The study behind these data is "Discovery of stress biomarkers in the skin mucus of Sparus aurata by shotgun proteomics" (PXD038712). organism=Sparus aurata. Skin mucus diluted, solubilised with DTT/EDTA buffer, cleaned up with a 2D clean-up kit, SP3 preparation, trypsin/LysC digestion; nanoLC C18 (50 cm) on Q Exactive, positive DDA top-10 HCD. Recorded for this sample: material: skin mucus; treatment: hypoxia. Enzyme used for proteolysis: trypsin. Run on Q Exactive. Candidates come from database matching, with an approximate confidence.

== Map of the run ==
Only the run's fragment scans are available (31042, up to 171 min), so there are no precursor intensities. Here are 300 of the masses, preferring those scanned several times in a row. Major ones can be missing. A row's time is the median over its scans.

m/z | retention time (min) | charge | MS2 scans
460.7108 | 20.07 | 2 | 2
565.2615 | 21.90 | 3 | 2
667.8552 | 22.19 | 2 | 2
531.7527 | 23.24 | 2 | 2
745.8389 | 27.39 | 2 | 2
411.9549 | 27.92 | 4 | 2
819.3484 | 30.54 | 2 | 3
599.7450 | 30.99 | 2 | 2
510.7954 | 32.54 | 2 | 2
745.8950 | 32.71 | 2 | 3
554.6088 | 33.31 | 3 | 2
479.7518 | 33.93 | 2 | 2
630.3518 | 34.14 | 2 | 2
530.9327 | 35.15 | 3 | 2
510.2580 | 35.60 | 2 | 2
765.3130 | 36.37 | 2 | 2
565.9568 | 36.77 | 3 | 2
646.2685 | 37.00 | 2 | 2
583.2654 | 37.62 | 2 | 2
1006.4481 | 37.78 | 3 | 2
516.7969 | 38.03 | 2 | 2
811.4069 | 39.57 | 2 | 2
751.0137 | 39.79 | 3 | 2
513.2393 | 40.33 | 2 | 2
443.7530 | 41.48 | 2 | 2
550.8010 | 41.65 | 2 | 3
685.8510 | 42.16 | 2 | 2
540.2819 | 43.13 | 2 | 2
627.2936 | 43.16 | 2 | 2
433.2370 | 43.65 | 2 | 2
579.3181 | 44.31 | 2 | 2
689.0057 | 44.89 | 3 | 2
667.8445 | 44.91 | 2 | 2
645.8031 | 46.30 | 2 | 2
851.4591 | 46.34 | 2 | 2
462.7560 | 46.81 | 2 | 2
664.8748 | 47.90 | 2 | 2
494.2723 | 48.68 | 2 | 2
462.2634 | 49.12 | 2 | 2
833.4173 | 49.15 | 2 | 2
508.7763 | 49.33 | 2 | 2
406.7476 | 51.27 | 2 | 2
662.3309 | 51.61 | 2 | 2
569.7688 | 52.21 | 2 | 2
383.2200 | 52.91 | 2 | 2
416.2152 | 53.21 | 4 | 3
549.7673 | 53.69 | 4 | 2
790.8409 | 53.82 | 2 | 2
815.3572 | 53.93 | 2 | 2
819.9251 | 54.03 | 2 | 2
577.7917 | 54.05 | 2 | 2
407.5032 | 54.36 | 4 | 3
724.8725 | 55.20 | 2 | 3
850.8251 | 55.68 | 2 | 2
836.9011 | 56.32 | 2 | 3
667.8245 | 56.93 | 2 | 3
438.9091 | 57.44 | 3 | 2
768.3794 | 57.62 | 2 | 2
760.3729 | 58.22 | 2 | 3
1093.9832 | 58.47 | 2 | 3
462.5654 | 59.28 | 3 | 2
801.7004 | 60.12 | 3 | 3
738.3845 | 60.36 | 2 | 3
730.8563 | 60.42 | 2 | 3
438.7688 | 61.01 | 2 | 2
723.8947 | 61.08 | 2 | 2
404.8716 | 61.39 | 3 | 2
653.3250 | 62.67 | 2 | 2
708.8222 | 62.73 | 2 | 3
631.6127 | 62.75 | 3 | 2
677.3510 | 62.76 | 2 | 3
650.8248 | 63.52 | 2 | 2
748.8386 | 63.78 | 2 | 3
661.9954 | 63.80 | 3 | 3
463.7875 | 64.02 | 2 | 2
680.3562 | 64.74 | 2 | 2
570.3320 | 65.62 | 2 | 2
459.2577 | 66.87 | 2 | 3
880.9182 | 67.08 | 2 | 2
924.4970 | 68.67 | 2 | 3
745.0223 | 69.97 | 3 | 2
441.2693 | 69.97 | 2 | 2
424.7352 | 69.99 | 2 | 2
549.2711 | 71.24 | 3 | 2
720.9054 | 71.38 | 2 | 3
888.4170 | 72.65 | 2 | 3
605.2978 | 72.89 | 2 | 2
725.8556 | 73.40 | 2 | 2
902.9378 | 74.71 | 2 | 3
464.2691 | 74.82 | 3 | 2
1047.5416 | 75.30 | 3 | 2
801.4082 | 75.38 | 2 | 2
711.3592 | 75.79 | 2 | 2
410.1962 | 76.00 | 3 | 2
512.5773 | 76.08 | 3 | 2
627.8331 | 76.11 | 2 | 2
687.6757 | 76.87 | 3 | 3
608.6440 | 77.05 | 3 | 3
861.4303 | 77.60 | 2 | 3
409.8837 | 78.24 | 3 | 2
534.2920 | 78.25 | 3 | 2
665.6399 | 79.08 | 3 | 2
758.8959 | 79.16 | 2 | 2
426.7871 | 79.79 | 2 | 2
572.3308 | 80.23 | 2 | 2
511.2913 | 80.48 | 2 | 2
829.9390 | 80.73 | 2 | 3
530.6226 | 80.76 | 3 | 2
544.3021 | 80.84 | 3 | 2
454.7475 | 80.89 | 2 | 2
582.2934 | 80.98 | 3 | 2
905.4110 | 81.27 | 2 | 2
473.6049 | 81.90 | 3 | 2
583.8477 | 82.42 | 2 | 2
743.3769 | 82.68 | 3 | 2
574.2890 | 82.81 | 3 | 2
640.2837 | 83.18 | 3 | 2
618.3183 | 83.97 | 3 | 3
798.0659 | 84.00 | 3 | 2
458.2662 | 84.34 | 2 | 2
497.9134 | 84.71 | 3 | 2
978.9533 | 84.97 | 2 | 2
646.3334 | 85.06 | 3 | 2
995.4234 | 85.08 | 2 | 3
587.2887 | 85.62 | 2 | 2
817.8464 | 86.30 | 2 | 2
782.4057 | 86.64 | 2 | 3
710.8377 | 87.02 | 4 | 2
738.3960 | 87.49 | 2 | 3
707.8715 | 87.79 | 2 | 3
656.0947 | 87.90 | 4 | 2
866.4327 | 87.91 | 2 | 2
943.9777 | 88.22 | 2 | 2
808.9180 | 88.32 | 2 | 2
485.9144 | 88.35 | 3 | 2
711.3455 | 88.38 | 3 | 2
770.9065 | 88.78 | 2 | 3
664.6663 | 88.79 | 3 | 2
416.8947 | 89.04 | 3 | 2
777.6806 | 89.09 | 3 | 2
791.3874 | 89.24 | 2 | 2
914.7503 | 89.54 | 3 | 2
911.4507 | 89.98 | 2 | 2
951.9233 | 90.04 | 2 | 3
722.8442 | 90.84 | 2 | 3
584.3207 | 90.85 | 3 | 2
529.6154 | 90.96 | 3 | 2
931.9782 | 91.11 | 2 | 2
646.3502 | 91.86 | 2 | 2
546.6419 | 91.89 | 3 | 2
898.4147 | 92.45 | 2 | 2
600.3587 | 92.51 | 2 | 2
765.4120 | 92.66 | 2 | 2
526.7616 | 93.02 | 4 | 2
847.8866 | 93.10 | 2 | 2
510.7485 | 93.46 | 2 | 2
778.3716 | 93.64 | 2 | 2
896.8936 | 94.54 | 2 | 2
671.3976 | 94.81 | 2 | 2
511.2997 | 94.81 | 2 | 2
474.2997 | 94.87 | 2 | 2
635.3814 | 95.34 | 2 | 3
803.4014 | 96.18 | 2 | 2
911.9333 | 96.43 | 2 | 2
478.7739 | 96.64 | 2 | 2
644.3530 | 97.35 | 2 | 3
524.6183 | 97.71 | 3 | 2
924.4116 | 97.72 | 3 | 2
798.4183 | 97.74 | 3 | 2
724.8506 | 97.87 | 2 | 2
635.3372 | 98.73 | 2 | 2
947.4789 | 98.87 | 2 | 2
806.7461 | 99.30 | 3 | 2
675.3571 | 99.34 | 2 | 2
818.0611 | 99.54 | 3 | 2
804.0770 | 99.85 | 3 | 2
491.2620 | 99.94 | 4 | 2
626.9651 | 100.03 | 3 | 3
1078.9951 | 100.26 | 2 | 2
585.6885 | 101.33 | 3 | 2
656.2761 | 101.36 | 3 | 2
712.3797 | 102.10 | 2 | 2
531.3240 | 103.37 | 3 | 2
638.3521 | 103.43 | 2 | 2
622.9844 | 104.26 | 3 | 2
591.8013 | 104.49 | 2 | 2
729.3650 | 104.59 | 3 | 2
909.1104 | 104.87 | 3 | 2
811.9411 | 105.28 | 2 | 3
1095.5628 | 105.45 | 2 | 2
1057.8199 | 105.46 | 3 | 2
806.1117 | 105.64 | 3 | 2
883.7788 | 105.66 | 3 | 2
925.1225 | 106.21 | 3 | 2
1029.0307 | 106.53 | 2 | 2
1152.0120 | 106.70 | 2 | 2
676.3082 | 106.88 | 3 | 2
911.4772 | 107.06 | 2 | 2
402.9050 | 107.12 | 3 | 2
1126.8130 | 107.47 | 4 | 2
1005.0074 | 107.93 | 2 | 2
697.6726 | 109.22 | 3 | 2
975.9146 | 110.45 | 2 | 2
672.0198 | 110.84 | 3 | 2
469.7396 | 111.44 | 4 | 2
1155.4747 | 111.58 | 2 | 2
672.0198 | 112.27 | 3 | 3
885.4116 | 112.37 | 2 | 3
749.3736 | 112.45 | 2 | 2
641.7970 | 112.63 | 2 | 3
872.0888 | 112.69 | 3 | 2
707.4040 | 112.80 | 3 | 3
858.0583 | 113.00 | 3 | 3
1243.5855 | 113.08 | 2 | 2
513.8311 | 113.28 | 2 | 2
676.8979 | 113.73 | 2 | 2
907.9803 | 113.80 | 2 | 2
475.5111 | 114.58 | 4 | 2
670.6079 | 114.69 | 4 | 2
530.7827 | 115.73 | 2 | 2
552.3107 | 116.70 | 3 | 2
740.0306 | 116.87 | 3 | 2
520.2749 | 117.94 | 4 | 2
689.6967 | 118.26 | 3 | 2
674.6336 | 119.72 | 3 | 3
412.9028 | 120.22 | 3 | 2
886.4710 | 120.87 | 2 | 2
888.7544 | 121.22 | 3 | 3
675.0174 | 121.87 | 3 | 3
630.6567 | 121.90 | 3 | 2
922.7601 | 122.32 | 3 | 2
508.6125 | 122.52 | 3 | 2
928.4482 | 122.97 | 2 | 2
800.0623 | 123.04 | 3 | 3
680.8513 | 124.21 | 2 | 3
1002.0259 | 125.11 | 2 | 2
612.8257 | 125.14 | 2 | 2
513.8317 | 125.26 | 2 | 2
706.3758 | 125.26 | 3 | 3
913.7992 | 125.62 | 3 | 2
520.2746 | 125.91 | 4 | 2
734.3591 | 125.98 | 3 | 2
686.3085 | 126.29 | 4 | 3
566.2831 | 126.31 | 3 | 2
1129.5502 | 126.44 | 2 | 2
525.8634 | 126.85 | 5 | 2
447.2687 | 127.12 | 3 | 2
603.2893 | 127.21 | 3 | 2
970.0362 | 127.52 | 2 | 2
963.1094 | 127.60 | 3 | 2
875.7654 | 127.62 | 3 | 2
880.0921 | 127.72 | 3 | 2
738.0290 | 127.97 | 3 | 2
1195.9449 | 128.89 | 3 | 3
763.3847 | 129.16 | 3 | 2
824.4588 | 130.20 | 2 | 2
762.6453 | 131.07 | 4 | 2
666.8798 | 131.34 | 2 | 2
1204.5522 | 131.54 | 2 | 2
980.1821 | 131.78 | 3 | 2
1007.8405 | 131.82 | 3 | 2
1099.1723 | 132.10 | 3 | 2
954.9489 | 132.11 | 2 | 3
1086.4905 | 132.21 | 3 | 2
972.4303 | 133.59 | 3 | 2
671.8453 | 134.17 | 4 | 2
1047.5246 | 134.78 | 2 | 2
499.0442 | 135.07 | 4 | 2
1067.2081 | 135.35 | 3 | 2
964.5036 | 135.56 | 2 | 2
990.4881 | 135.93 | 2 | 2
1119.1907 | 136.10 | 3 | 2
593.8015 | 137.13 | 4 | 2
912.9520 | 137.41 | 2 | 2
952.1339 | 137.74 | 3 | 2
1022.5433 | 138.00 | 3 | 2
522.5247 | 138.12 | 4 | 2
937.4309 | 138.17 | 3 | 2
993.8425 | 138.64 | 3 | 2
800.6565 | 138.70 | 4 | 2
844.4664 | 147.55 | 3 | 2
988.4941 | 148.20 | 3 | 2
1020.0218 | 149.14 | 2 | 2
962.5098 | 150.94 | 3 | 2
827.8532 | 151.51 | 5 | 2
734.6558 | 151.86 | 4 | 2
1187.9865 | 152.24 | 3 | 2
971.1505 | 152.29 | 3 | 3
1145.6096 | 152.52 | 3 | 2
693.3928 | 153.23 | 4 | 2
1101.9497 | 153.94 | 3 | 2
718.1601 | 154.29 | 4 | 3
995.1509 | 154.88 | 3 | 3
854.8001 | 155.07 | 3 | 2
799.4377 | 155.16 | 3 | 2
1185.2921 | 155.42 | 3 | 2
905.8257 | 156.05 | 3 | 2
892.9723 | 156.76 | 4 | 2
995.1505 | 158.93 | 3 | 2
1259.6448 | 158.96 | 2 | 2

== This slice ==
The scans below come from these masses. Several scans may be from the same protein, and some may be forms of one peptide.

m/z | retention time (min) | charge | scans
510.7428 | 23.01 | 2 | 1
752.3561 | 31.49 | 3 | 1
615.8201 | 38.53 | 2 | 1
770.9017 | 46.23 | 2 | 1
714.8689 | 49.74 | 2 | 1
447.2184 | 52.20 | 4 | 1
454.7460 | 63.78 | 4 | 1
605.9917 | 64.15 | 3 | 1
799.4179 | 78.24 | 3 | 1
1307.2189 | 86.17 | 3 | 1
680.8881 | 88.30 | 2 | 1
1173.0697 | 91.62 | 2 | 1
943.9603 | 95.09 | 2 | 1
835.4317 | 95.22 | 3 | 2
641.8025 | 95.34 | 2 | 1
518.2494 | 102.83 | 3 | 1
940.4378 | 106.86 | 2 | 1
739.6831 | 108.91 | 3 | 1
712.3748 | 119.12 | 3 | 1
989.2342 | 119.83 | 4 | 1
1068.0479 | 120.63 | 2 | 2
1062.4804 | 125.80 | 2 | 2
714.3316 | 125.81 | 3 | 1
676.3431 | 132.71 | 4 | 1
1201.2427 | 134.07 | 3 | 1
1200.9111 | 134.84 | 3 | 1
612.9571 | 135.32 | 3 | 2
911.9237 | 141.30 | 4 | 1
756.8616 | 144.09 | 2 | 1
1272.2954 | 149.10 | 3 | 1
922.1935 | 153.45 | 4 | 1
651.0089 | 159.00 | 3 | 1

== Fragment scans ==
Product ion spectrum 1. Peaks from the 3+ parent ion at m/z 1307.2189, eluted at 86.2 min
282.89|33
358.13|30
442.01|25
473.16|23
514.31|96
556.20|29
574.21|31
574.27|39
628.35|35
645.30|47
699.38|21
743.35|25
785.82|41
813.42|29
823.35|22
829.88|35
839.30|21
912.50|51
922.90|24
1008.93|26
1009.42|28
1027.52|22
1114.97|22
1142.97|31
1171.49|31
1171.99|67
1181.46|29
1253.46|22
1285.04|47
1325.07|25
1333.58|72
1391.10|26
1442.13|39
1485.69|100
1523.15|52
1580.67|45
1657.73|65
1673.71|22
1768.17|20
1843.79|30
Ion assignments: -
Top hit: unidentified

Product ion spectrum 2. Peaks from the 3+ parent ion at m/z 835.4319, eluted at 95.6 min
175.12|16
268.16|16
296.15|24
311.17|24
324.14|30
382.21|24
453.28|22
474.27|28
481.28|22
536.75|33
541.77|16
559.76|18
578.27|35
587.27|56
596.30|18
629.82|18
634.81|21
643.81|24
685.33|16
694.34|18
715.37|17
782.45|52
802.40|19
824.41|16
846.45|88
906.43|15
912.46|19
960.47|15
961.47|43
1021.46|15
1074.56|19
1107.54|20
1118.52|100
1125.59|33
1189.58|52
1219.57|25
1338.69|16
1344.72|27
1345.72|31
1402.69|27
Ion assignments: 175.12 is y1 +R; 715.37 is y6; 802.40 is y7 +S; 960.47 is y9 +SA; 1107.54 is y10 +F; 1189.58 is y11-NH3
Top hit: VTSVIYHPSQSVVFSASPDNTIR [0.60]
Protein: Pre-mRNA-processing factor 19 (PRPF19, A0A671WYI7), if the peptide is right
Further peaks fit a co-eluting peptide: HYNRVELC[+57.0215]TLTPDTIEDDSVK (3+), giving 906.43 is y8; 912.46 is b7; 1021.46 is y9; 1118.52 is y10; 1219.57 is y11

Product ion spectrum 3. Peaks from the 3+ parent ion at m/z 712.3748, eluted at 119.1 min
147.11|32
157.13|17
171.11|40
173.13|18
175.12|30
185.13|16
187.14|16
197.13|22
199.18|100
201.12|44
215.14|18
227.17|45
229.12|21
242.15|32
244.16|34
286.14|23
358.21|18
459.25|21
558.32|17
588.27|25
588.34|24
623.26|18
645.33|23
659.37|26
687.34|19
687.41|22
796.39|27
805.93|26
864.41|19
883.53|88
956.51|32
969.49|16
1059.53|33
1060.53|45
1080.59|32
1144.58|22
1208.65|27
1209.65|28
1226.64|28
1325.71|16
Ion assignments: 147.11 is y1 +K; 244.16 is y2 +P; 358.21 is y3 +N; 459.25 is y4 +T; 558.32 is y5 +V; 659.37 is y6 +T; 1059.53 is y10; 623.26 is b6; 864.41 is b8 +IQ
Top hit: FTASTDIQIVGDDLTVTNPK [0.90]
Protein: Beta-enolase (ENO3, A0A671TWN1)

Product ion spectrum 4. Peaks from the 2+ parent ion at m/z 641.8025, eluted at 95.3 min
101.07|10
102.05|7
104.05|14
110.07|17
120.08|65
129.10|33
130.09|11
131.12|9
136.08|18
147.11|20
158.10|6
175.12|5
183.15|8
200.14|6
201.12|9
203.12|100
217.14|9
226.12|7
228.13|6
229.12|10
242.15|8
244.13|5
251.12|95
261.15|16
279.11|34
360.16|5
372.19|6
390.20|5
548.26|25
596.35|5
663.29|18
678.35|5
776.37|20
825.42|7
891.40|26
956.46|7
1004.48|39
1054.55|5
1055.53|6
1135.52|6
Ion assignments: 147.11 is y1 +K; 261.15 is y2 +N; 390.20 is y3 +E; 548.26 is y5 +GT; 663.29 is y6 +D; 776.37 is y7 +L; 891.40 is y8 +D; 1004.48 is y9 +L; 1135.52 is y10 +M; 279.11 is b2 +FM; 129.10 is y1-H2O; 130.09 is y1-NH3; 244.13 is y2-NH3; 372.19 is y3-H2O; 251.12 is a2; 201.12 is internal LD-CO; 229.12 is internal LD; 360.16 is internal MLD; 102.05 is Imm-E; 104.05 is Imm-M; 120.08 is Imm-F
Top hit: FMLDLDGTENK [0.99]
Protein: Beta-enolase (ENO3, A0A671TWN1)

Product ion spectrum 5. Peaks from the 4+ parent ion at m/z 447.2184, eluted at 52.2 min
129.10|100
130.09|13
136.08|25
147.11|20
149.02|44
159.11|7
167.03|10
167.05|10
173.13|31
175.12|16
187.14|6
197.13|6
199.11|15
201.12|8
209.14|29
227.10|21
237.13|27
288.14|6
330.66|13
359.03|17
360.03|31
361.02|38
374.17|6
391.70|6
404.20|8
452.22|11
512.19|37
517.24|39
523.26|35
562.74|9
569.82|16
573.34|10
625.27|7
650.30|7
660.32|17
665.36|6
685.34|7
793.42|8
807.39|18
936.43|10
Ion assignments: 175.12 is y1 +R; 452.22 is y3 +NY; 523.26 is y4 +A; 660.32 is y5 +H; 330.66 is y5++; 807.39 is y6 +F; 404.20 is y6++; 936.43 is y7 +E; 517.24 is y8++ +P; 237.13 is b2 +HV; 512.19 is b4 +C[+57.0215]D; 625.27 is b5 +I; 209.14 is a2; 374.17 is internal PEF; 136.08 is Imm-Y
Top hit: HVC[+57.0215]DIKPEFHANYR [0.99]
Protein: V-type proton ATPase subunit G (ATP6V1G1, A0A671W205)

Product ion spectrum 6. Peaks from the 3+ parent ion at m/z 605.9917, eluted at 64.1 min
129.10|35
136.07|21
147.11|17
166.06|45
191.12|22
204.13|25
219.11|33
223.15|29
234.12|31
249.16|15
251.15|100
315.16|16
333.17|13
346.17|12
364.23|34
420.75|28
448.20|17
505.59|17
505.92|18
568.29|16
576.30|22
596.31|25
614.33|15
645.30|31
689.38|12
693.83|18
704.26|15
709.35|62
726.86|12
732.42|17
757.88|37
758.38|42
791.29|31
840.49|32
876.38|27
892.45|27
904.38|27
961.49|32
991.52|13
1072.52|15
Ion assignments: 147.11 is y1 +K; 204.13 is y2 +G; 333.17 is y3 +E; 448.20 is y4 +D; 576.30 is y5 +K; 689.38 is y6 +L; 961.49 is y9 +GNT; 726.86 is y13++; 568.29 is y15+++ +HL; 251.15 is b2 +IH; 364.23 is b3 +L; 614.33 is b5 +YS; 129.10 is y1-H2O; 315.16 is y3-H2O; 1072.52 is y10-NH3; 596.31 is b5-H2O; 223.15 is a2; 136.07 is Imm-Y
Top hit: IHLYSIQGNTLKDEGK [0.99]
Protein: WD repeat domain 1 (WDR1, A0A671UFW9)

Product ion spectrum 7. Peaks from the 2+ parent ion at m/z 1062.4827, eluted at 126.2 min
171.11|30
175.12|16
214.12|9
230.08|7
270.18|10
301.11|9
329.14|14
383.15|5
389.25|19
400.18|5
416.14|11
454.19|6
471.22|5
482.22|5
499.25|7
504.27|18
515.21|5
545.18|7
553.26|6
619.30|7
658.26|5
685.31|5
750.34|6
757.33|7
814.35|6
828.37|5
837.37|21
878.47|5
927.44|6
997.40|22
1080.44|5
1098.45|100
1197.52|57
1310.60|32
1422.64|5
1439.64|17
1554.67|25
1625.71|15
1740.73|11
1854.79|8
Ion assignments: 175.12 is y1 +R; 389.25 is y3 +TL; 504.27 is y4 +D; 619.30 is y5 +D; 750.34 is y6 +M; 837.37 is y7 +S; 997.40 is y8 +C[+57.0215]; 1098.45 is y9 +T; 1197.52 is y10 +V; 1310.60 is y11 +L; 1439.64 is y12 +E; 1554.67 is y13 +D; 1625.71 is y14 +A; 1740.73 is y15 +D; 1854.79 is y16 +N; 171.11 is b2 +AV; 270.18 is b3 +V; 499.25 is b5 +ND; 685.31 is b7 +AD; 814.35 is b8 +E; 927.44 is b9 +L; 1080.44 is y9-H2O; 482.22 is b5-NH3; 553.26 is b6-NH3; 214.12 is internal VN; 230.08 is internal ND; 301.11 is internal NDA; 329.14 is internal VND; 400.18 is internal VNDA; 416.14 is internal NDAD
Top hit: AVVNDADELVTC[+57.0215]SMDDTLR [0.99]
Protein: WD repeat domain 1 (WDR1, A0A671UFW9)

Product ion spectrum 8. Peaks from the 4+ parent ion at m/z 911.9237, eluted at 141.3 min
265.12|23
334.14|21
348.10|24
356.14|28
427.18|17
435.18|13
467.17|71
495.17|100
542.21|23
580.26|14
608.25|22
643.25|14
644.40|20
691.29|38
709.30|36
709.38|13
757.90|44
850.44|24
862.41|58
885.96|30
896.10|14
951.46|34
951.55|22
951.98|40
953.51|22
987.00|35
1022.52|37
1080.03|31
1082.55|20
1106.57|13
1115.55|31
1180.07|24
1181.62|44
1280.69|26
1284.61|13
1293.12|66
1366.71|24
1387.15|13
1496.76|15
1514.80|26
Ion assignments: 644.40 is y5; 953.51 is y8 +GHD; 1082.55 is y9 +E; 1181.62 is y10 +V; 1280.69 is y11 +V; 709.38 is y12++ +H; 1514.80 is y13 +P; 757.90 is y13++; 850.44 is y15++ +AN; 885.96 is y16++ +A; 987.00 is y18++ +AM; 1022.52 is y19++ +A; 1080.03 is y20++ +D; 1115.55 is y21++ +A; 1180.07 is y22++ +E; 1293.12 is y24++ +PE; 862.41 is y24+++; 896.10 is y25+++ +T; 1387.15 is y26++ +S; 348.10 is b3 +C[+39.9949]FG; 495.17 is b4 +F; 608.25 is b5 +I; 709.30 is b6 +T; 1284.61 is y24-NH3++; 691.29 is b6-H2O; 467.17 is a4; 580.26 is a5; 265.12 is internal TY; 356.14 is internal PEE; 427.18 is internal PEEA; 542.21 is internal PEEAD
Top hit: C[+39.9949]FGFITYSTPEEADAAMAANPHVVEGHDVELKR [0.70]
Protein: RRM domain-containing protein (A0A671Y6Y4), if the peptide is right

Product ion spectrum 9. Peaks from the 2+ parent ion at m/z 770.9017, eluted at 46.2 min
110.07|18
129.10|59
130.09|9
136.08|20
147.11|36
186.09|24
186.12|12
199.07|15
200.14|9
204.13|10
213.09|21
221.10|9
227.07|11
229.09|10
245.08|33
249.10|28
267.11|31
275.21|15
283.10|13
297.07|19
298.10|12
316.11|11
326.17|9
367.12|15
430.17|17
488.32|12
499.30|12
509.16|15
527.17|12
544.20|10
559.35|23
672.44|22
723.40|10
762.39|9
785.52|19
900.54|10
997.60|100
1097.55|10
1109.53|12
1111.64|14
Ion assignments: 147.11 is y1 +K; 275.21 is y2 +K; 488.32 is y4 +NV; 559.35 is y5 +A; 672.44 is y6 +L; 785.52 is y7 +I; 900.54 is y8 +D; 997.60 is y9 +P; 499.30 is y9++; 1111.64 is y10 +N; 245.08 is b2 +ED; 316.11 is b3 +A; 544.20 is b5 +NN; 129.10 is y1-H2O; 130.09 is y1-NH3; 227.07 is b2-H2O; 298.10 is b3-H2O; 527.17 is b5-NH3; 762.39 is p-NH3++; 186.09 is internal AN; 213.09 is internal PD; 229.09 is internal NN; 326.17 is internal PDI
Top hit: EDANNPDILANVKK [0.99]
Protein: RRM domain-containing protein (A0A671Y6Y4)

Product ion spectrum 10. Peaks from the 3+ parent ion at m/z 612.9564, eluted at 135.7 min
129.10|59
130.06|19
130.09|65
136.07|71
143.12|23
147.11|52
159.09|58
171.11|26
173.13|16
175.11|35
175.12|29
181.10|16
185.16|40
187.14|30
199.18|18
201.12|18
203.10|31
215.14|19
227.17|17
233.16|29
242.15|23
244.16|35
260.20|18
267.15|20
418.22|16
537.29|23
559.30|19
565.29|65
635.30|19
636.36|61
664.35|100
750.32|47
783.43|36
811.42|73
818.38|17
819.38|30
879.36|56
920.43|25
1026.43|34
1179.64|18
Ion assignments: 147.11 is y1 +K; 635.30 is y6; 750.32 is y7 +D; 879.36 is y8 +E; 1026.43 is y9 +F; 418.22 is b4; 565.29 is b5 +F; 664.35 is b6 +V; 811.42 is b7 +F; 129.10 is y1-H2O; 130.09 is y1-NH3; 537.29 is a5; 636.36 is a6; 783.43 is a7
Top hit: RGFGFVFFEDNDSATK [0.99]
Protein: RRM domain-containing protein (A0A671Y6Y4)

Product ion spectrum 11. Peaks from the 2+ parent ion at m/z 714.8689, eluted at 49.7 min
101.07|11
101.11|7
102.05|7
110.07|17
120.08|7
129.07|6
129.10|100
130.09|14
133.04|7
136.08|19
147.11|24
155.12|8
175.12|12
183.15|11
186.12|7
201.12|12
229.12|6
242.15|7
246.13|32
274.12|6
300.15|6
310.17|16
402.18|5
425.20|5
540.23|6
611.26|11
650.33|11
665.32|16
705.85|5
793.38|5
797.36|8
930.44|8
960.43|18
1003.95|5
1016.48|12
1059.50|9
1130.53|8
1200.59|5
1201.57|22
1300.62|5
Ion assignments: 147.11 is y1 +K; 310.17 is y2 +Y; 425.20 is y3 +D; 540.23 is y4 +D; 611.26 is y5 +A; 797.36 is y7 +SV; 960.43 is y8 +Y; 1059.50 is y9 +V; 1130.53 is y10 +A; 1201.57 is y11 +A; 129.10 is y1-H2O; 130.09 is y1-NH3; 101.11 is a1; 242.15 is internal VAA; 136.08 is Imm-Y
Top hit: KVAAVYSVADDYK [0.99]
Protein: WD repeat domain 1 (WDR1, A0A671UFW9)
Further peaks fit a co-eluting peptide: C[+57.0215]LQSSSGKPDQQTELTYHQPYTER (4+), giving 175.12 is y1; 274.12 is b2; 402.18 is b3; 665.32 is y5; 793.38 is y6; 930.44 is y7

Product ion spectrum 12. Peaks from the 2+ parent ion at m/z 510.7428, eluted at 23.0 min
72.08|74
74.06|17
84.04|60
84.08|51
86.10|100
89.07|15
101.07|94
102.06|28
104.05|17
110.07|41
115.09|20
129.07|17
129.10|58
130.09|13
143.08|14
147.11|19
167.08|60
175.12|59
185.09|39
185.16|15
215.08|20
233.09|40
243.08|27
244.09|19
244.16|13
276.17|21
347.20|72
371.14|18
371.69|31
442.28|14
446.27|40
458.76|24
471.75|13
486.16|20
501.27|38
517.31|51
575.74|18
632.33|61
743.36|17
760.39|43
Ion assignments: 175.12 is y1 +R; 276.17 is y2 +T; 347.20 is y3 +A; 446.27 is y4 +V; 517.31 is y5 +A; 632.33 is y6 +D; 760.39 is y7 +Q; 743.36 is y7-NH3; 371.69 is y7-H2O++; 243.08 is b2-H2O; 371.14 is b3-H2O; 486.16 is b4-H2O; 102.06 is a1; 233.09 is a2; 244.09 is internal QD; 72.08 is Imm-V; 74.06 is Imm-T; 84.04 is Imm-E-H2O; 101.07 is Imm-Q; 104.05 is Imm-M
Top hit: EMQDAVATR [0.99]
Protein: Pro-cathepsin H (CTSH, A0A671XI91)

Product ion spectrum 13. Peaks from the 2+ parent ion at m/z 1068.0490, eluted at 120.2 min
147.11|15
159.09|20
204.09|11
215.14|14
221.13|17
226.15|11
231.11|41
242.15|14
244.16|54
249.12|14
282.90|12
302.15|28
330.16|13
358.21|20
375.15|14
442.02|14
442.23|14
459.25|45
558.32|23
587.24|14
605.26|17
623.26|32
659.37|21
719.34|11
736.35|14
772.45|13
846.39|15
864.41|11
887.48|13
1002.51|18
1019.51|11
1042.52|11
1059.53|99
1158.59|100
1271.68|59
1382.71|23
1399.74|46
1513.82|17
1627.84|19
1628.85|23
The same neutral mass as scan 3, at another charge. The peaks in common include that scan's b8, y1, y2, y3, y4, y5, y6 and y10.
Ion assignments: 147.11 is y1 +K; 244.16 is y2 +P; 358.21 is y3 +N; 459.25 is y4 +T; 558.32 is y5 +V; 659.37 is y6 +T; 772.45 is y7 +L; 887.48 is y8 +D; 1002.51 is y9 +D; 1059.53 is y10 +G; 1158.59 is y11 +V; 1271.68 is y12 +I; 1399.74 is y13 +Q; 1627.84 is y15 +DI; 249.12 is b2 +FT; 623.26 is b6; 736.35 is b7 +I; 864.41 is b8 +Q; 226.15 is y2-H2O; 442.23 is y4-NH3; 1382.71 is y13-NH3; 231.11 is b2-H2O; 302.15 is b3-H2O; 605.26 is b6-H2O; 846.39 is b8-H2O; 221.13 is a2; 215.14 is internal LT; 242.15 is internal IQ; 330.16 is internal TDI; 375.15 is internal ASTD; 1628.85 is y15 isotope
Top hit: FTASTDIQIVGDDLTVTNPK [0.99]
Protein: Beta-enolase (ENO3, A0A671TWN1)

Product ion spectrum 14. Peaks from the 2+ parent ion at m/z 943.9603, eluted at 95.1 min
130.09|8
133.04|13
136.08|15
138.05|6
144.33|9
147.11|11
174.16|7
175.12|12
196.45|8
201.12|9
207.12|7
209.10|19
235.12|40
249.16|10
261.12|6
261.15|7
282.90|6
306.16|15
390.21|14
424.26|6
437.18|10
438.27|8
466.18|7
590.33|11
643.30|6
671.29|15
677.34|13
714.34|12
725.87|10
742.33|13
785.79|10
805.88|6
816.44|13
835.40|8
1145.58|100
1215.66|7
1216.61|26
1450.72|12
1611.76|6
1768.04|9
Ion assignments: 175.12 is y1 +R; 306.16 is y2 +M; 816.44 is y7; 1145.58 is y10 +PTM; 1216.61 is y11 +A; 677.34 is y12++ +H; 1450.72 is y13 +P; 725.87 is y13++; 805.88 is y14++ +C[+57.0215]; 437.18 is b3 +YIC[+57.0215]; 671.29 is b5 +PH; 742.33 is b6 +A; 249.16 is a2; 643.30 is a5; 714.34 is a6; 201.12 is internal SL; 207.12 is internal PH-CO; 209.10 is internal HA; 235.12 is internal PH; 466.18 is internal C[+57.0215]PHA; 133.04 is Imm-C(cam); 136.08 is Imm-Y
Top hit: YIC[+57.0215]PHAPTMPVSLNMR [0.99]
Protein: Acyl-protein thioesterase 1 (LYPLA1, A0A671TV42)

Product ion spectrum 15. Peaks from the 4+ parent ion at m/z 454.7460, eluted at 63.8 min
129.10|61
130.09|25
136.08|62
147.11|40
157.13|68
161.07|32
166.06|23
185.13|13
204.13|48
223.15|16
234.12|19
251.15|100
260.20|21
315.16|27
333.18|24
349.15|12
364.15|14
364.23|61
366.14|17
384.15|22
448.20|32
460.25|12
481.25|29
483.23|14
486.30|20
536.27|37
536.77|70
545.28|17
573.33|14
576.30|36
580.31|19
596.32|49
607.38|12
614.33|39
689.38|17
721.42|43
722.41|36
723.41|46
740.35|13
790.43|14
Same neutral mass as scan 6, at another charge and at about the same time. Shared peaks include scan 6's b3, b5, y1, y2, y3, y4, y5 and y6.
Ion assignments: 147.11 is y1 +K; 204.13 is y2 +G; 333.18 is y3 +E; 448.20 is y4 +D; 576.30 is y5 +K; 689.38 is y6 +L; 790.43 is y7 +T; 481.25 is y9++ +GN; 545.28 is y10++ +Q; 251.15 is b2 +IH; 364.23 is b3 +L; 614.33 is b5 +YS; 129.10 is y1-H2O; 130.09 is y1-NH3; 315.16 is y3-H2O; 536.27 is y10-H2O++; 536.77 is y10-NH3++; 596.32 is b5-H2O; 223.15 is a2; 136.08 is Imm-Y
Top hit: IHLYSIQGNTLKDEGK [0.99]
Protein: WD repeat domain 1 (WDR1, A0A671UFW9)

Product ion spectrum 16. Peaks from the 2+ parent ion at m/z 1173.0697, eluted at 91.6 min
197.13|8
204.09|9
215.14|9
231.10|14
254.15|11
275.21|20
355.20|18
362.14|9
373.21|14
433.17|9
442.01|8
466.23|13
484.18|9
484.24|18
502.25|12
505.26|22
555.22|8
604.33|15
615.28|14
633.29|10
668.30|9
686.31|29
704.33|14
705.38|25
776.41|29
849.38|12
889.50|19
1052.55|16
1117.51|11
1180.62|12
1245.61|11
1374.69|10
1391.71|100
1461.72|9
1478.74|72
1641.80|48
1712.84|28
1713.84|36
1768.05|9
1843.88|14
Ion assignments: 275.21 is y2 +KK; 505.26 is y4 +DD; 604.33 is y5 +V; 705.38 is y6 +T; 776.41 is y7 +A; 889.50 is y8 +L; 1052.55 is y9 +Y; 1180.62 is y11 +GA; 1391.71 is y13 +PN; 1478.74 is y14 +S; 1641.80 is y15 +Y; 1712.84 is y16 +A; 1843.88 is y17 +M; 373.21 is b4; 502.25 is b5 +E; 633.29 is b6 +M; 704.33 is b7 +A; 1374.69 is y13-NH3; 1461.72 is y14-NH3; 254.15 is b3-H2O; 355.20 is b4-H2O; 484.24 is b5-H2O; 615.28 is b6-H2O; 686.31 is b7-H2O; 849.38 is b8-H2O; 197.13 is internal TI-H2O; 215.14 is internal TI; 231.10 is internal TE; 362.14 is internal TEM; 433.17 is internal TEMA; 1713.84 is y16 isotope
Top hit: GTITEMAYSPNGAYLATVDDKK [0.99]
Protein: WD repeat domain 1 (WDR1, A0A671UFW9)

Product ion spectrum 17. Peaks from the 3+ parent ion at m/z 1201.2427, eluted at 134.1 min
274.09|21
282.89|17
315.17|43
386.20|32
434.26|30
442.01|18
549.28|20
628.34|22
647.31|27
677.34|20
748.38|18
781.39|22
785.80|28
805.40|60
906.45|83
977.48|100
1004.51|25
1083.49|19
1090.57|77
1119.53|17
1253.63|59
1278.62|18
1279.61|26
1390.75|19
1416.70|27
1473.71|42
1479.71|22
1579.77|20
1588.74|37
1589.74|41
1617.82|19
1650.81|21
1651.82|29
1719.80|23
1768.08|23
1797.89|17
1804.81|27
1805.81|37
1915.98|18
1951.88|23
Ion assignments: 434.26 is y4; 549.28 is y5 +D; 677.34 is y6 +Q; 748.38 is y7 +A; 805.40 is y8 +G; 906.45 is y9 +T; 977.48 is y10 +A; 1090.57 is y11 +L; 1253.63 is y12 +Y; 1416.70 is y13 +Y; 1473.71 is y14 +G; 1588.74 is y15 +N[+0.9840]; 1804.81 is y17 +SE; 1951.88 is y18 +F; 315.17 is b3 +TNV; 386.20 is b4 +A; 647.31 is b6 +NF; 1278.62 is b13; 1650.81 is b17; 1797.89 is b18 +F; 781.39 is b16-H2O++; 1279.61 is b13 isotope; 1589.74 is y15 isotope; 1651.82 is b17 isotope; 1805.81 is y17 isotope
Top hit: TNVANFPGHSGPVTSIAFSEN[+0.9840]GYYLATGAQDSSLK [0.98]
Protein: Pre-mRNA-processing factor 19 (PRPF19, A0A671WYI7)

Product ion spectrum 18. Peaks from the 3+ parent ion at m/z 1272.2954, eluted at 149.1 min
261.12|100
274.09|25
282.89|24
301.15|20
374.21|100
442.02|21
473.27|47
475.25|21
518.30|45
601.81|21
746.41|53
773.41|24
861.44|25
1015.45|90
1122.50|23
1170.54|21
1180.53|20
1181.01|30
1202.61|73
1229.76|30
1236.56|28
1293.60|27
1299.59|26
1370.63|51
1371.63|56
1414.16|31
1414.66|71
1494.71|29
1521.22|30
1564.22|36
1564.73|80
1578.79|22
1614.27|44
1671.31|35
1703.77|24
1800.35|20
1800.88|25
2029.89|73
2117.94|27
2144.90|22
Ion assignments: 518.30 is y4; 746.41 is y6 +LD; 861.44 is y7 +D; 1202.61 is y11; 601.81 is y11++; 1703.77 is y15; 2029.89 is y18 +PND; 1015.45 is y18++; 2144.90 is y19 +D; 1122.50 is y20++ +V; 1236.56 is y22++ +LD; 1414.16 is y25++ +IEL; 1521.22 is y27++ +N[+0.9840]V; 1564.73 is y28++ +S; 1614.27 is y29++ +V; 1800.88 is y32++ +PYL; 475.25 is b4; 261.12 is internal PY; 374.21 is internal LPY; 473.27 is internal PYLV; 1414.66 is y25++ isotope
Top hit: TLPYLVSN[+0.9840]VIELLDVDPNDQEEDGANVDLDSQRK [0.60]; alternatively TLPYLVSNVIELLDVDPNDQEEDGANVDLDSQRK as its M+1 isotope [0.05]
Protein: Proteasome 26S subunit, ATPase 3 (PSMC3, A0A671U207), if the peptide is right

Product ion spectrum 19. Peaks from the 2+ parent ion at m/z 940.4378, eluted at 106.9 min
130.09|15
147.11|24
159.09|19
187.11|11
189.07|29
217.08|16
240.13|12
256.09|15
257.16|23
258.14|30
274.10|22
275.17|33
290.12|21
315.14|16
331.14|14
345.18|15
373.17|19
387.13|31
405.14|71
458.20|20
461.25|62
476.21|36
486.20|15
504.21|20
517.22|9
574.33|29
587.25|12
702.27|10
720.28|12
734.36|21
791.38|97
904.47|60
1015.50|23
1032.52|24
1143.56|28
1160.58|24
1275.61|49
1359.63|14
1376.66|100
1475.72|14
Ion assignments: 147.11 is y1 +K; 275.17 is y2 +Q; 461.25 is y3 +W; 574.33 is y4 +L; 734.36 is y5 +C[+57.0215]; 791.38 is y6 +G; 904.47 is y7 +L; 1032.52 is y8 +Q; 1160.58 is y9 +Q; 1275.61 is y10 +D; 1376.66 is y11 +T; 1475.72 is y12 +V; 189.07 is b2 +MG; 290.12 is b3 +T; 405.14 is b4 +D; 504.21 is b5 +V; 720.28 is b7 +TD; 130.09 is y1-NH3; 257.16 is y2-H2O; 258.14 is y2-NH3; 1015.50 is y8-NH3; 1143.56 is y9-NH3; 1359.63 is y11-NH3; 387.13 is b4-H2O; 486.20 is b5-H2O; 587.25 is b6-H2O; 702.27 is b7-H2O; 476.21 is a5; 217.08 is internal TD; 256.09 is internal GTD-H2O; 274.10 is internal GTD; 315.14 is internal WQ; 331.14 is internal LGC[+57.0215]; 373.17 is internal GTDV; 517.22 is internal GC[+57.0215]LW; 159.09 is Imm-W
Top hit: MGTDVTDQQLGC[+57.0215]LWQK [0.99]
Protein: WD repeat domain 1 (WDR1, A0A671UFW9)

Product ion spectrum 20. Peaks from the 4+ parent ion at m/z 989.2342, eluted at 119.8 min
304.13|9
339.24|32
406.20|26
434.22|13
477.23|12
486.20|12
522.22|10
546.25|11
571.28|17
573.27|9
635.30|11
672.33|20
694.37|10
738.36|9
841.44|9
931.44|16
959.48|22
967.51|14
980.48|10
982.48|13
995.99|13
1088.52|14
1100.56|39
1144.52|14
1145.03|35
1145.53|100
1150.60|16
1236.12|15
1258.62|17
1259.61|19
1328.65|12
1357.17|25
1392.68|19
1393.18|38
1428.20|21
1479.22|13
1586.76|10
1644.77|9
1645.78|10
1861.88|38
Ion assignments: -
Top hit: no peptide assigned

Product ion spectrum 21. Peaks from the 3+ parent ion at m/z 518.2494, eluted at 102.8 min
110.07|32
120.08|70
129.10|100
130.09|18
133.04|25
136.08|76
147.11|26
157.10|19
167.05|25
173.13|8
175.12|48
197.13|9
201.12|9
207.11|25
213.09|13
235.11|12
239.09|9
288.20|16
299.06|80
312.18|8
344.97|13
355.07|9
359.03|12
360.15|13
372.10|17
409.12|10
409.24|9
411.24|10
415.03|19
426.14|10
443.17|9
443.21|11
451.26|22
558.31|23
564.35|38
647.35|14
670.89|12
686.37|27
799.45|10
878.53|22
Ion assignments: 175.12 is y1 +R; 312.18 is y2 +H; 411.24 is y3 +V; 558.31 is y4 +F; 686.37 is y5 +Q; 799.45 is y6 +I; 235.11 is b2 +YA; 207.11 is a2; 360.15 is internal PDF; 110.07 is Imm-H; 120.08 is Imm-F; 133.04 is Imm-C(cam); 136.08 is Imm-Y
Top hit: YAC[+57.0215]PDFIQFVHR [0.99]
Protein: Acetyl-coenzyme A synthetase (acss1, A0A671V0U7)

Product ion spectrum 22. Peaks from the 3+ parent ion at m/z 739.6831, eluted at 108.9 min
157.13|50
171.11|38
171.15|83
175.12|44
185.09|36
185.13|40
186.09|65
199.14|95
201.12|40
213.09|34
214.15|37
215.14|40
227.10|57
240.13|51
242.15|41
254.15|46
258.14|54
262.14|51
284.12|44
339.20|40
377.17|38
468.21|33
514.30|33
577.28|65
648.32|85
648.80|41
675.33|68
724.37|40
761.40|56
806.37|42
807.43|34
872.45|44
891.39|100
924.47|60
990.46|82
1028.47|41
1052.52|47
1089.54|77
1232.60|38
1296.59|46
Against scan 16, the neutral mass is about 128.10 Da lighter. Shifted by that mass: that scan's y4 to 377.17 (y3 here), y6 to 577.28 (y5 here), y7 to 648.32 (y6 here), y8 to 761.40 (y7 here), y9 to 924.47 (y8 here).
Ion assignments: 262.14 is y2 +DK; 377.17 is y3 +D; 577.28 is y5 +TV; 648.32 is y6 +A; 761.40 is y7 +L; 924.47 is y8 +Y; 1052.52 is y10 +GA; 254.15 is b3-H2O
Top hit: GTITEMAYSPNGAYLATVDDK [0.90]
Protein: WD repeat domain 1 (WDR1, A0A671UFW9)

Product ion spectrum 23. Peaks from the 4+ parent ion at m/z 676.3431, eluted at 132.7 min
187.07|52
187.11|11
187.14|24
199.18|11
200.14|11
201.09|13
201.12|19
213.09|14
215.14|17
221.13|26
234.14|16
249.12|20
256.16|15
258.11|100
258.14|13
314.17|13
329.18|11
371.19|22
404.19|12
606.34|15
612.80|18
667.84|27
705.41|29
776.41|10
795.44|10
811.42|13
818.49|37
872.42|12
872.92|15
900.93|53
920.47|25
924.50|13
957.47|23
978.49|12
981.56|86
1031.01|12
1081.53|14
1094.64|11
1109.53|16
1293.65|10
Ion assignments: 234.14 is y2 +SK; 776.41 is y7; 978.49 is y9 +AM; 1109.53 is y10 +M; 1293.65 is y12 +AI; 872.42 is y16++; 900.93 is y17++ +G; 957.47 is y18++ +I; 1031.01 is y19++ +F; 1081.53 is y20++ +T; 256.16 is b3 +LAA; 258.14 is internal GVT; 872.92 is y16++ isotope
Top hit: LAAEGVTFIGPDTHAIMAMGDKIESK [0.90]
Protein: Propionyl-CoA carboxylase alpha chain, mitochondrial (PCCA, A0A671W3Z5)
Further peaks fit a co-eluting peptide: DAAIYLVTSLASK (2+), giving 187.07 is b2; 258.11 is b3; 371.19 is b4; 606.34 is y6; 705.41 is y7; 818.49 is y8; 981.56 is y9; 1094.64 is y10

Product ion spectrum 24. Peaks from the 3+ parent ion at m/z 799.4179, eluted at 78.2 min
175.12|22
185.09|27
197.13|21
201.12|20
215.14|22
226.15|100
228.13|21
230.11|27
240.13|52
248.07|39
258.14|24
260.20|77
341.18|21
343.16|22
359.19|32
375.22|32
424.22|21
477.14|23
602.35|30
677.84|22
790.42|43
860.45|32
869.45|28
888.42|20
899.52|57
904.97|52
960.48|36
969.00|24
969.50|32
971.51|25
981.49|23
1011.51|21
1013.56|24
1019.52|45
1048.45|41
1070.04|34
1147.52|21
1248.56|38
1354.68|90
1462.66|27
Ion assignments: 260.20 is y2 +LK; 375.22 is y3 +D; 602.35 is y5 +NI; 899.52 is y8 +PSL; 1013.56 is y9 +N; 1354.68 is y12 +PED; 677.84 is y12++; 790.42 is y14++ +PK; 869.45 is y16++ +GT; 904.97 is y17++ +A; 969.00 is y18++ +Q; 1019.52 is y19++ +T; 1070.04 is y20++ +T; 258.14 is b3 +GSL; 359.19 is b4 +T; 1011.51 is b20++; 860.45 is y16-H2O++; 960.48 is y18-NH3++; 240.13 is b3-H2O; 341.18 is b4-H2O; 185.09 is internal PS; 197.13 is internal LT-H2O; 201.12 is internal SL; 215.14 is internal LT; 226.15 is internal PK; 228.13 is internal LN; 230.11 is internal TQ; 343.16 is internal NID; 969.50 is y18++ isotope
Top hit: GSLTTQAGTPKPEDNPSLNIDLK [0.99]
Protein: AP-3 complex subunit mu-1 (AP3M1, A0A671YTX0)

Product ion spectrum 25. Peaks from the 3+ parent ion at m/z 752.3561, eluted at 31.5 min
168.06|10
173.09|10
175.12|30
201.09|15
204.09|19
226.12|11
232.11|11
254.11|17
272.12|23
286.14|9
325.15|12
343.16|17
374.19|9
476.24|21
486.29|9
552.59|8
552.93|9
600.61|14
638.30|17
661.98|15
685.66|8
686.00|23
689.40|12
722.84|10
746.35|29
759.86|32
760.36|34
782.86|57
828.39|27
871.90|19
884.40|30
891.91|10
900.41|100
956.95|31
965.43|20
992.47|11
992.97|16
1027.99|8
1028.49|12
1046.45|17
Ion assignments: 175.12 is y1 +R; 476.24 is y4 +TAE; 374.19 is y6++ +RD; 759.86 is y14++; 828.39 is y15++ +H; 871.90 is y16++ +S; 900.41 is y17++ +G; 956.95 is y18++ +L; 992.47 is y19++ +A; 661.98 is y19+++; 1027.99 is y20++ +A; 685.66 is y20+++; 201.09 is b2 +EA; 272.12 is b3 +A; 343.16 is b4 +A; 722.84 is y13-NH3++; 891.91 is y17-NH3++; 254.11 is b3-H2O; 325.15 is b4-H2O; 173.09 is a2; 746.35 is p-H2O+++; 760.36 is y14++ isotope; 992.97 is y19++ isotope; 1028.49 is y20++ isotope
Top hit: EAAALGSHGNSAVEVDRDTAER [0.90]
Protein: V-type proton ATPase subunit G (ATP6V1G1, A0A671W205)

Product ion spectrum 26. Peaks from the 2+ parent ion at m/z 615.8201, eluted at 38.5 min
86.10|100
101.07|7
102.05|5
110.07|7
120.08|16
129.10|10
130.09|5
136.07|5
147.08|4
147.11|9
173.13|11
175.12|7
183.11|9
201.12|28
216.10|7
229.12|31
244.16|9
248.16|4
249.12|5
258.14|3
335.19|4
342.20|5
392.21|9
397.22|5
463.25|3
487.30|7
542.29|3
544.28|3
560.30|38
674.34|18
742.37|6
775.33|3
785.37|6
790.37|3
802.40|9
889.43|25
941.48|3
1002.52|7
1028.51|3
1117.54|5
Ion assignments: 175.12 is y1 +R; 674.34 is y5; 802.40 is y6 +Q; 889.43 is y7 +S; 1002.52 is y8 +L; 229.12 is b2 +VE; 342.20 is b3 +L; 785.37 is y6-NH3; 201.12 is a2; 216.10 is internal SQ; 86.10 is Imm-L/I; 101.07 is Imm-Q; 102.05 is Imm-E
Top hit: VELSQEELQR [0.99]
Protein: Periodic tryptophan protein 1 homolog (PWP1, A0A671UJ54)

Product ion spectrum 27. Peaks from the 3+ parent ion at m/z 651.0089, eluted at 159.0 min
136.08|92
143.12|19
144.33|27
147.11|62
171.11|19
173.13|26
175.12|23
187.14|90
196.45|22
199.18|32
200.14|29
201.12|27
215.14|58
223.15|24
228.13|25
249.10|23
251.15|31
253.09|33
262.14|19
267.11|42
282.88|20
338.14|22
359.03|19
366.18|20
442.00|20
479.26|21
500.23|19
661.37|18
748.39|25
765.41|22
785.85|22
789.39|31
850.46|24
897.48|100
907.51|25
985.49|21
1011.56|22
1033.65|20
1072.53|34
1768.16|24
Ion assignments: 147.11 is y1 +K; 262.14 is y2 +D; 765.41 is y6; 985.49 is y8 +GY; 1072.53 is y9 +S; 253.09 is b2 +DH; 366.18 is b3 +L; 479.26 is b4 +L; 661.37 is b6-H2O; 748.39 is b7-H2O; 136.08 is Imm-Y
Top hit: DHLLSISLSGYINYLDK [0.99]
Protein: WD repeat domain 1 (WDR1, A0A671UFW9)

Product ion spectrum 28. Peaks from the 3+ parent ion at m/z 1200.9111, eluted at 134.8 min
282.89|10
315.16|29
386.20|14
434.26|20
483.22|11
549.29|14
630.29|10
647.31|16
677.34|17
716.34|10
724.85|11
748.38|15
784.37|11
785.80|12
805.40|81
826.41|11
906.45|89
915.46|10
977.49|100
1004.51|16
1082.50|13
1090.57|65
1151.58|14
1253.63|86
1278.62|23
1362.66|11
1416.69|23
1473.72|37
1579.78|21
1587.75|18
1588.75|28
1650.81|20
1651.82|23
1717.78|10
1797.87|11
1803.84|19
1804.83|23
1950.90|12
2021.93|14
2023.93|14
Relative to scan 17, this peptide measures about 0.99 Da lighter. Shared peaks include scan 17's y7, y8, y9, y10, y11, y12, y13 and y14. Moved by the same mass: that scan's y15 to 1587.75, y17 to 1803.84, y18 to 1950.90.
Ion assignments: 434.26 is y4; 549.29 is y5 +D; 677.34 is y6 +Q; 748.38 is y7 +A; 805.40 is y8 +G; 906.45 is y9 +T; 977.49 is y10 +A; 1090.57 is y11 +L; 1253.63 is y12 +Y; 1416.69 is y13 +Y; 1473.72 is y14 +G; 1587.75 is y15 +N; 1803.84 is y17 +SE; 1950.90 is y18 +F; 2021.93 is y19 +A; 315.16 is b3 +TNV; 386.20 is b4 +A; 647.31 is b6 +NF; 1082.50 is b11; 1278.62 is b13 +PV; 1579.78 is b16 +TSI; 1650.81 is b17 +A; 1797.87 is b18 +F; 483.22 is b5-NH3; 630.29 is b6-NH3; 784.37 is b8-NH3; 724.85 is b15-H2O++; 1588.75 is y15 isotope; 1651.82 is b17 isotope; 1804.83 is y17 isotope
Top hit: TNVANFPGHSGPVTSIAFSENGYYLATGAQDSSLK [0.99]
Protein: Pre-mRNA-processing factor 19 (PRPF19, A0A671WYI7)

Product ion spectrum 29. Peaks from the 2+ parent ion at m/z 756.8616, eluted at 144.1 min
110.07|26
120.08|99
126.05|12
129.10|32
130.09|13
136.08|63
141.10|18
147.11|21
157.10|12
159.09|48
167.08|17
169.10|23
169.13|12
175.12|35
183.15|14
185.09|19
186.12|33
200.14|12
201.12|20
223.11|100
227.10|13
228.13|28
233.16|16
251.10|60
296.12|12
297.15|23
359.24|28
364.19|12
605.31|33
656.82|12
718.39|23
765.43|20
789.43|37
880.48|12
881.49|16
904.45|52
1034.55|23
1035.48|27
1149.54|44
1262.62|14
Ion assignments: 175.12 is y1 +R; 359.24 is y3 +AI; 605.31 is y5 +MD; 718.39 is y6 +I; 789.43 is y7 +A; 904.45 is y8 +D; 1149.54 is y10 +NM; 1262.62 is y11 +L; 251.10 is b2 +SY; 364.19 is b3 +L; 223.11 is a2; 200.14 is internal LN-CO; 228.13 is internal LN; 136.08 is Imm-Y
Top hit: SYLNMDAIMDAIR [0.99]
Protein: Propionyl-CoA carboxylase alpha chain, mitochondrial (PCCA, A0A671W3Z5)

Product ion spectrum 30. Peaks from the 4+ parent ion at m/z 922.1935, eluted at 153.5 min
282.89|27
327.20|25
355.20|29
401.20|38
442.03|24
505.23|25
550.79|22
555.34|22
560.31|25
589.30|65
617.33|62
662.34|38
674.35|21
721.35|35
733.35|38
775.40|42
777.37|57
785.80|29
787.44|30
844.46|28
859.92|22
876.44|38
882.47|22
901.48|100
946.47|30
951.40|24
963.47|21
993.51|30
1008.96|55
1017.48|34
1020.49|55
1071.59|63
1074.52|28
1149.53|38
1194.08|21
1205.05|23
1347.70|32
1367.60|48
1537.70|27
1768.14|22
Ion assignments: 505.23 is y4; 733.35 is y6 +DL; 946.47 is y8 +NV; 1017.48 is y9 +A; 1074.52 is y10 +G; 951.40 is y17++
Top hit: TLPYLVSNVIELLDVDPNDQEEDGANVDLDSQR [0.60]
Protein: Proteasome 26S subunit, ATPase 3 (PSMC3, A0A671U207), if the peptide is right

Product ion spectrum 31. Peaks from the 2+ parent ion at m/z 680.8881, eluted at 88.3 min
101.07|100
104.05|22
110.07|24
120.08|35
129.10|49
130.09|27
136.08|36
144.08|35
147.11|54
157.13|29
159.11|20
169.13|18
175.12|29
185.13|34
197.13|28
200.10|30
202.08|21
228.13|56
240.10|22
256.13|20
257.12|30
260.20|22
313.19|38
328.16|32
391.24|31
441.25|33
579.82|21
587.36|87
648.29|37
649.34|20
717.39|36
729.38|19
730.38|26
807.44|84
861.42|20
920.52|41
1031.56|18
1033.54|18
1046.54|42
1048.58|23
Ion assignments: 147.11 is y1 +K; 260.20 is y2 +I; 391.24 is y3 +M; 587.36 is y5 +PV; 807.44 is y7 +GY; 920.52 is y8 +I; 1048.58 is y9 +Q; 185.13 is b2 +IA; 313.19 is b3 +Q; 441.25 is b4 +Q; 129.10 is y1-H2O; 130.09 is y1-NH3; 1031.56 is y9-NH3; 157.13 is a2; 169.13 is internal PV-CO; 197.13 is internal PV; 200.10 is internal AQ; 257.12 is internal QQ; 101.07 is Imm-Q; 104.05 is Imm-M; 136.08 is Imm-Y
Top hit: IAQQIGYPVMIK [0.99]
Protein: Propionyl-CoA carboxylase alpha chain, mitochondrial (PCCA, A0A671W3Z5)

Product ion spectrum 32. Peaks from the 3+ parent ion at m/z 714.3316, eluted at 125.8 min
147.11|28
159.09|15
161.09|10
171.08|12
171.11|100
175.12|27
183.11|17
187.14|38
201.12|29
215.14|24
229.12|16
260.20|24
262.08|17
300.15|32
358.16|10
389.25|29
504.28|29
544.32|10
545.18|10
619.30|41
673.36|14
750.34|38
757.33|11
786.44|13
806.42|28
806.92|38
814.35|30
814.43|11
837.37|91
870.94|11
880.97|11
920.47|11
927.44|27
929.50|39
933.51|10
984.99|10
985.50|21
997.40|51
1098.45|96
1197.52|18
Ion assignments: 175.12 is y1 +R; 389.25 is y3 +TL; 504.28 is y4 +D; 619.30 is y5 +D; 171.11 is b2 +AV; 814.35 is b8; 927.44 is b9 +L; 358.16 is internal DEL
Top hit: AVVNDADELVTC[+57.0215]SM[+15.9949]DDTLR as its M+1 isotope [0.90]
Protein: WD repeat domain 1 (WDR1, A0A671UFW9)

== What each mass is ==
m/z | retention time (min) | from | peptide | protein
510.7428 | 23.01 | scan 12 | EMQDAVATR | CTSH
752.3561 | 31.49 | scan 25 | EAAALGSHGNSAVEVDRDTAER | ATP6V1G1
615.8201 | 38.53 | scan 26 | VELSQEELQR | PWP1
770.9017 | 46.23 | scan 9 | EDANNPDILANVKK | RRM domain-containing protein (A0A671Y6Y4)
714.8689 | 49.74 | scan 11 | KVAAVYSVADDYK | WDR1
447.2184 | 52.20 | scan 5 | HVC[+57.0215]DIKPEFHANYR | ATP6V1G1
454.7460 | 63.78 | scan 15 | IHLYSIQGNTLKDEGK | WDR1
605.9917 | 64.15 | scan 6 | IHLYSIQGNTLKDEGK | WDR1
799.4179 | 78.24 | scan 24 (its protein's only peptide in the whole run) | GSLTTQAGTPKPEDNPSLNIDLK | AP3M1 (rests on one peptide)
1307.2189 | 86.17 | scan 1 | not assigned | -
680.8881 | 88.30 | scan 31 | IAQQIGYPVMIK | PCCA
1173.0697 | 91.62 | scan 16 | GTITEMAYSPNGAYLATVDDKK | WDR1
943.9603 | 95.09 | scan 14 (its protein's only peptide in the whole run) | YIC[+57.0215]PHAPTMPVSLNMR | LYPLA1 (rests on one peptide)
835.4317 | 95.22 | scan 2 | VTSVIYHPSQSVVFSASPDNTIR (uncertain) | PRPF19, if the peptide is right
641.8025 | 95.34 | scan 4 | FMLDLDGTENK | ENO3
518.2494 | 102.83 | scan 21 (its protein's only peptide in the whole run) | YAC[+57.0215]PDFIQFVHR | acss1 (rests on one peptide)
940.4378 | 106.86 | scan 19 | MGTDVTDQQLGC[+57.0215]LWQK | WDR1
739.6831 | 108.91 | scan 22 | GTITEMAYSPNGAYLATVDDK | WDR1
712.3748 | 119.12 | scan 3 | FTASTDIQIVGDDLTVTNPK | ENO3
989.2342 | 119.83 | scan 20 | not assigned | -
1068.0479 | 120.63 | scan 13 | FTASTDIQIVGDDLTVTNPK | ENO3
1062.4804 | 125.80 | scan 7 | AVVNDADELVTC[+57.0215]SMDDTLR | WDR1
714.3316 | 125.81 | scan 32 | AVVNDADELVTC[+57.0215]SM[+15.9949]DDTLR as its M+1 isotope | WDR1
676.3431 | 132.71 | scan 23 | LAAEGVTFIGPDTHAIMAMGDKIESK | PCCA
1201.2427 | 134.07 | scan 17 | TNVANFPGHSGPVTSIAFSEN[+0.9840]GYYLATGAQDSSLK | PRPF19
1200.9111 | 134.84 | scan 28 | TNVANFPGHSGPVTSIAFSENGYYLATGAQDSSLK | PRPF19
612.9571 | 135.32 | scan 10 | RGFGFVFFEDNDSATK | RRM domain-containing protein (A0A671Y6Y4)
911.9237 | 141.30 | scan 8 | C[+39.9949]FGFITYSTPEEADAAMAANPHVVEGHDVELKR (uncertain) | RRM domain-containing protein (A0A671Y6Y4), if the peptide is right
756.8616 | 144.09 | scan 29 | SYLNMDAIMDAIR | PCCA
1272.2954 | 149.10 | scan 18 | TLPYLVSN[+0.9840]VIELLDVDPNDQEEDGANVDLDSQRK (uncertain) | PSMC3, if the peptide is right
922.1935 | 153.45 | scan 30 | TLPYLVSNVIELLDVDPNDQEEDGANVDLDSQR (uncertain) | PSMC3, if the peptide is right
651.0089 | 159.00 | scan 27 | DHLLSISLSGYINYLDK | WDR1

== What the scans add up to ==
- Scans 3, 4 and 13: 2 peptides of Beta-enolase (ENO3, A0A671TWN1). These scans cover residues 21-31 and 235-254 of its 362 residues.
- Scans 5 and 25: 2 peptides of V-type proton ATPase subunit G (ATP6V1G1, A0A671W205). These scans cover residues 59-80 and 102-115 of its 118 residues.
- Scans 6, 7, 11, 15, 16, 19, 22, 27 and 32: 7 peptides of WD repeat domain 1 (WDR1, A0A671UFW9). These scans cover residues 273-305, 371-389, 469-484 and 490-523 of its 602 residues.
- Scans 9 and 10: 2 peptides of RRM domain-containing protein (A0A671Y6Y4). These scans cover residues 85-98 and 138-153 of its 244 residues. Scan 8 may belong here too.
- Scans 23, 29 and 31: 3 peptides of Propionyl-CoA carboxylase alpha chain, mitochondrial (PCCA, A0A671W3Z5). These scans cover residues 116-128, 152-177 and 204-215 of its 715 residues.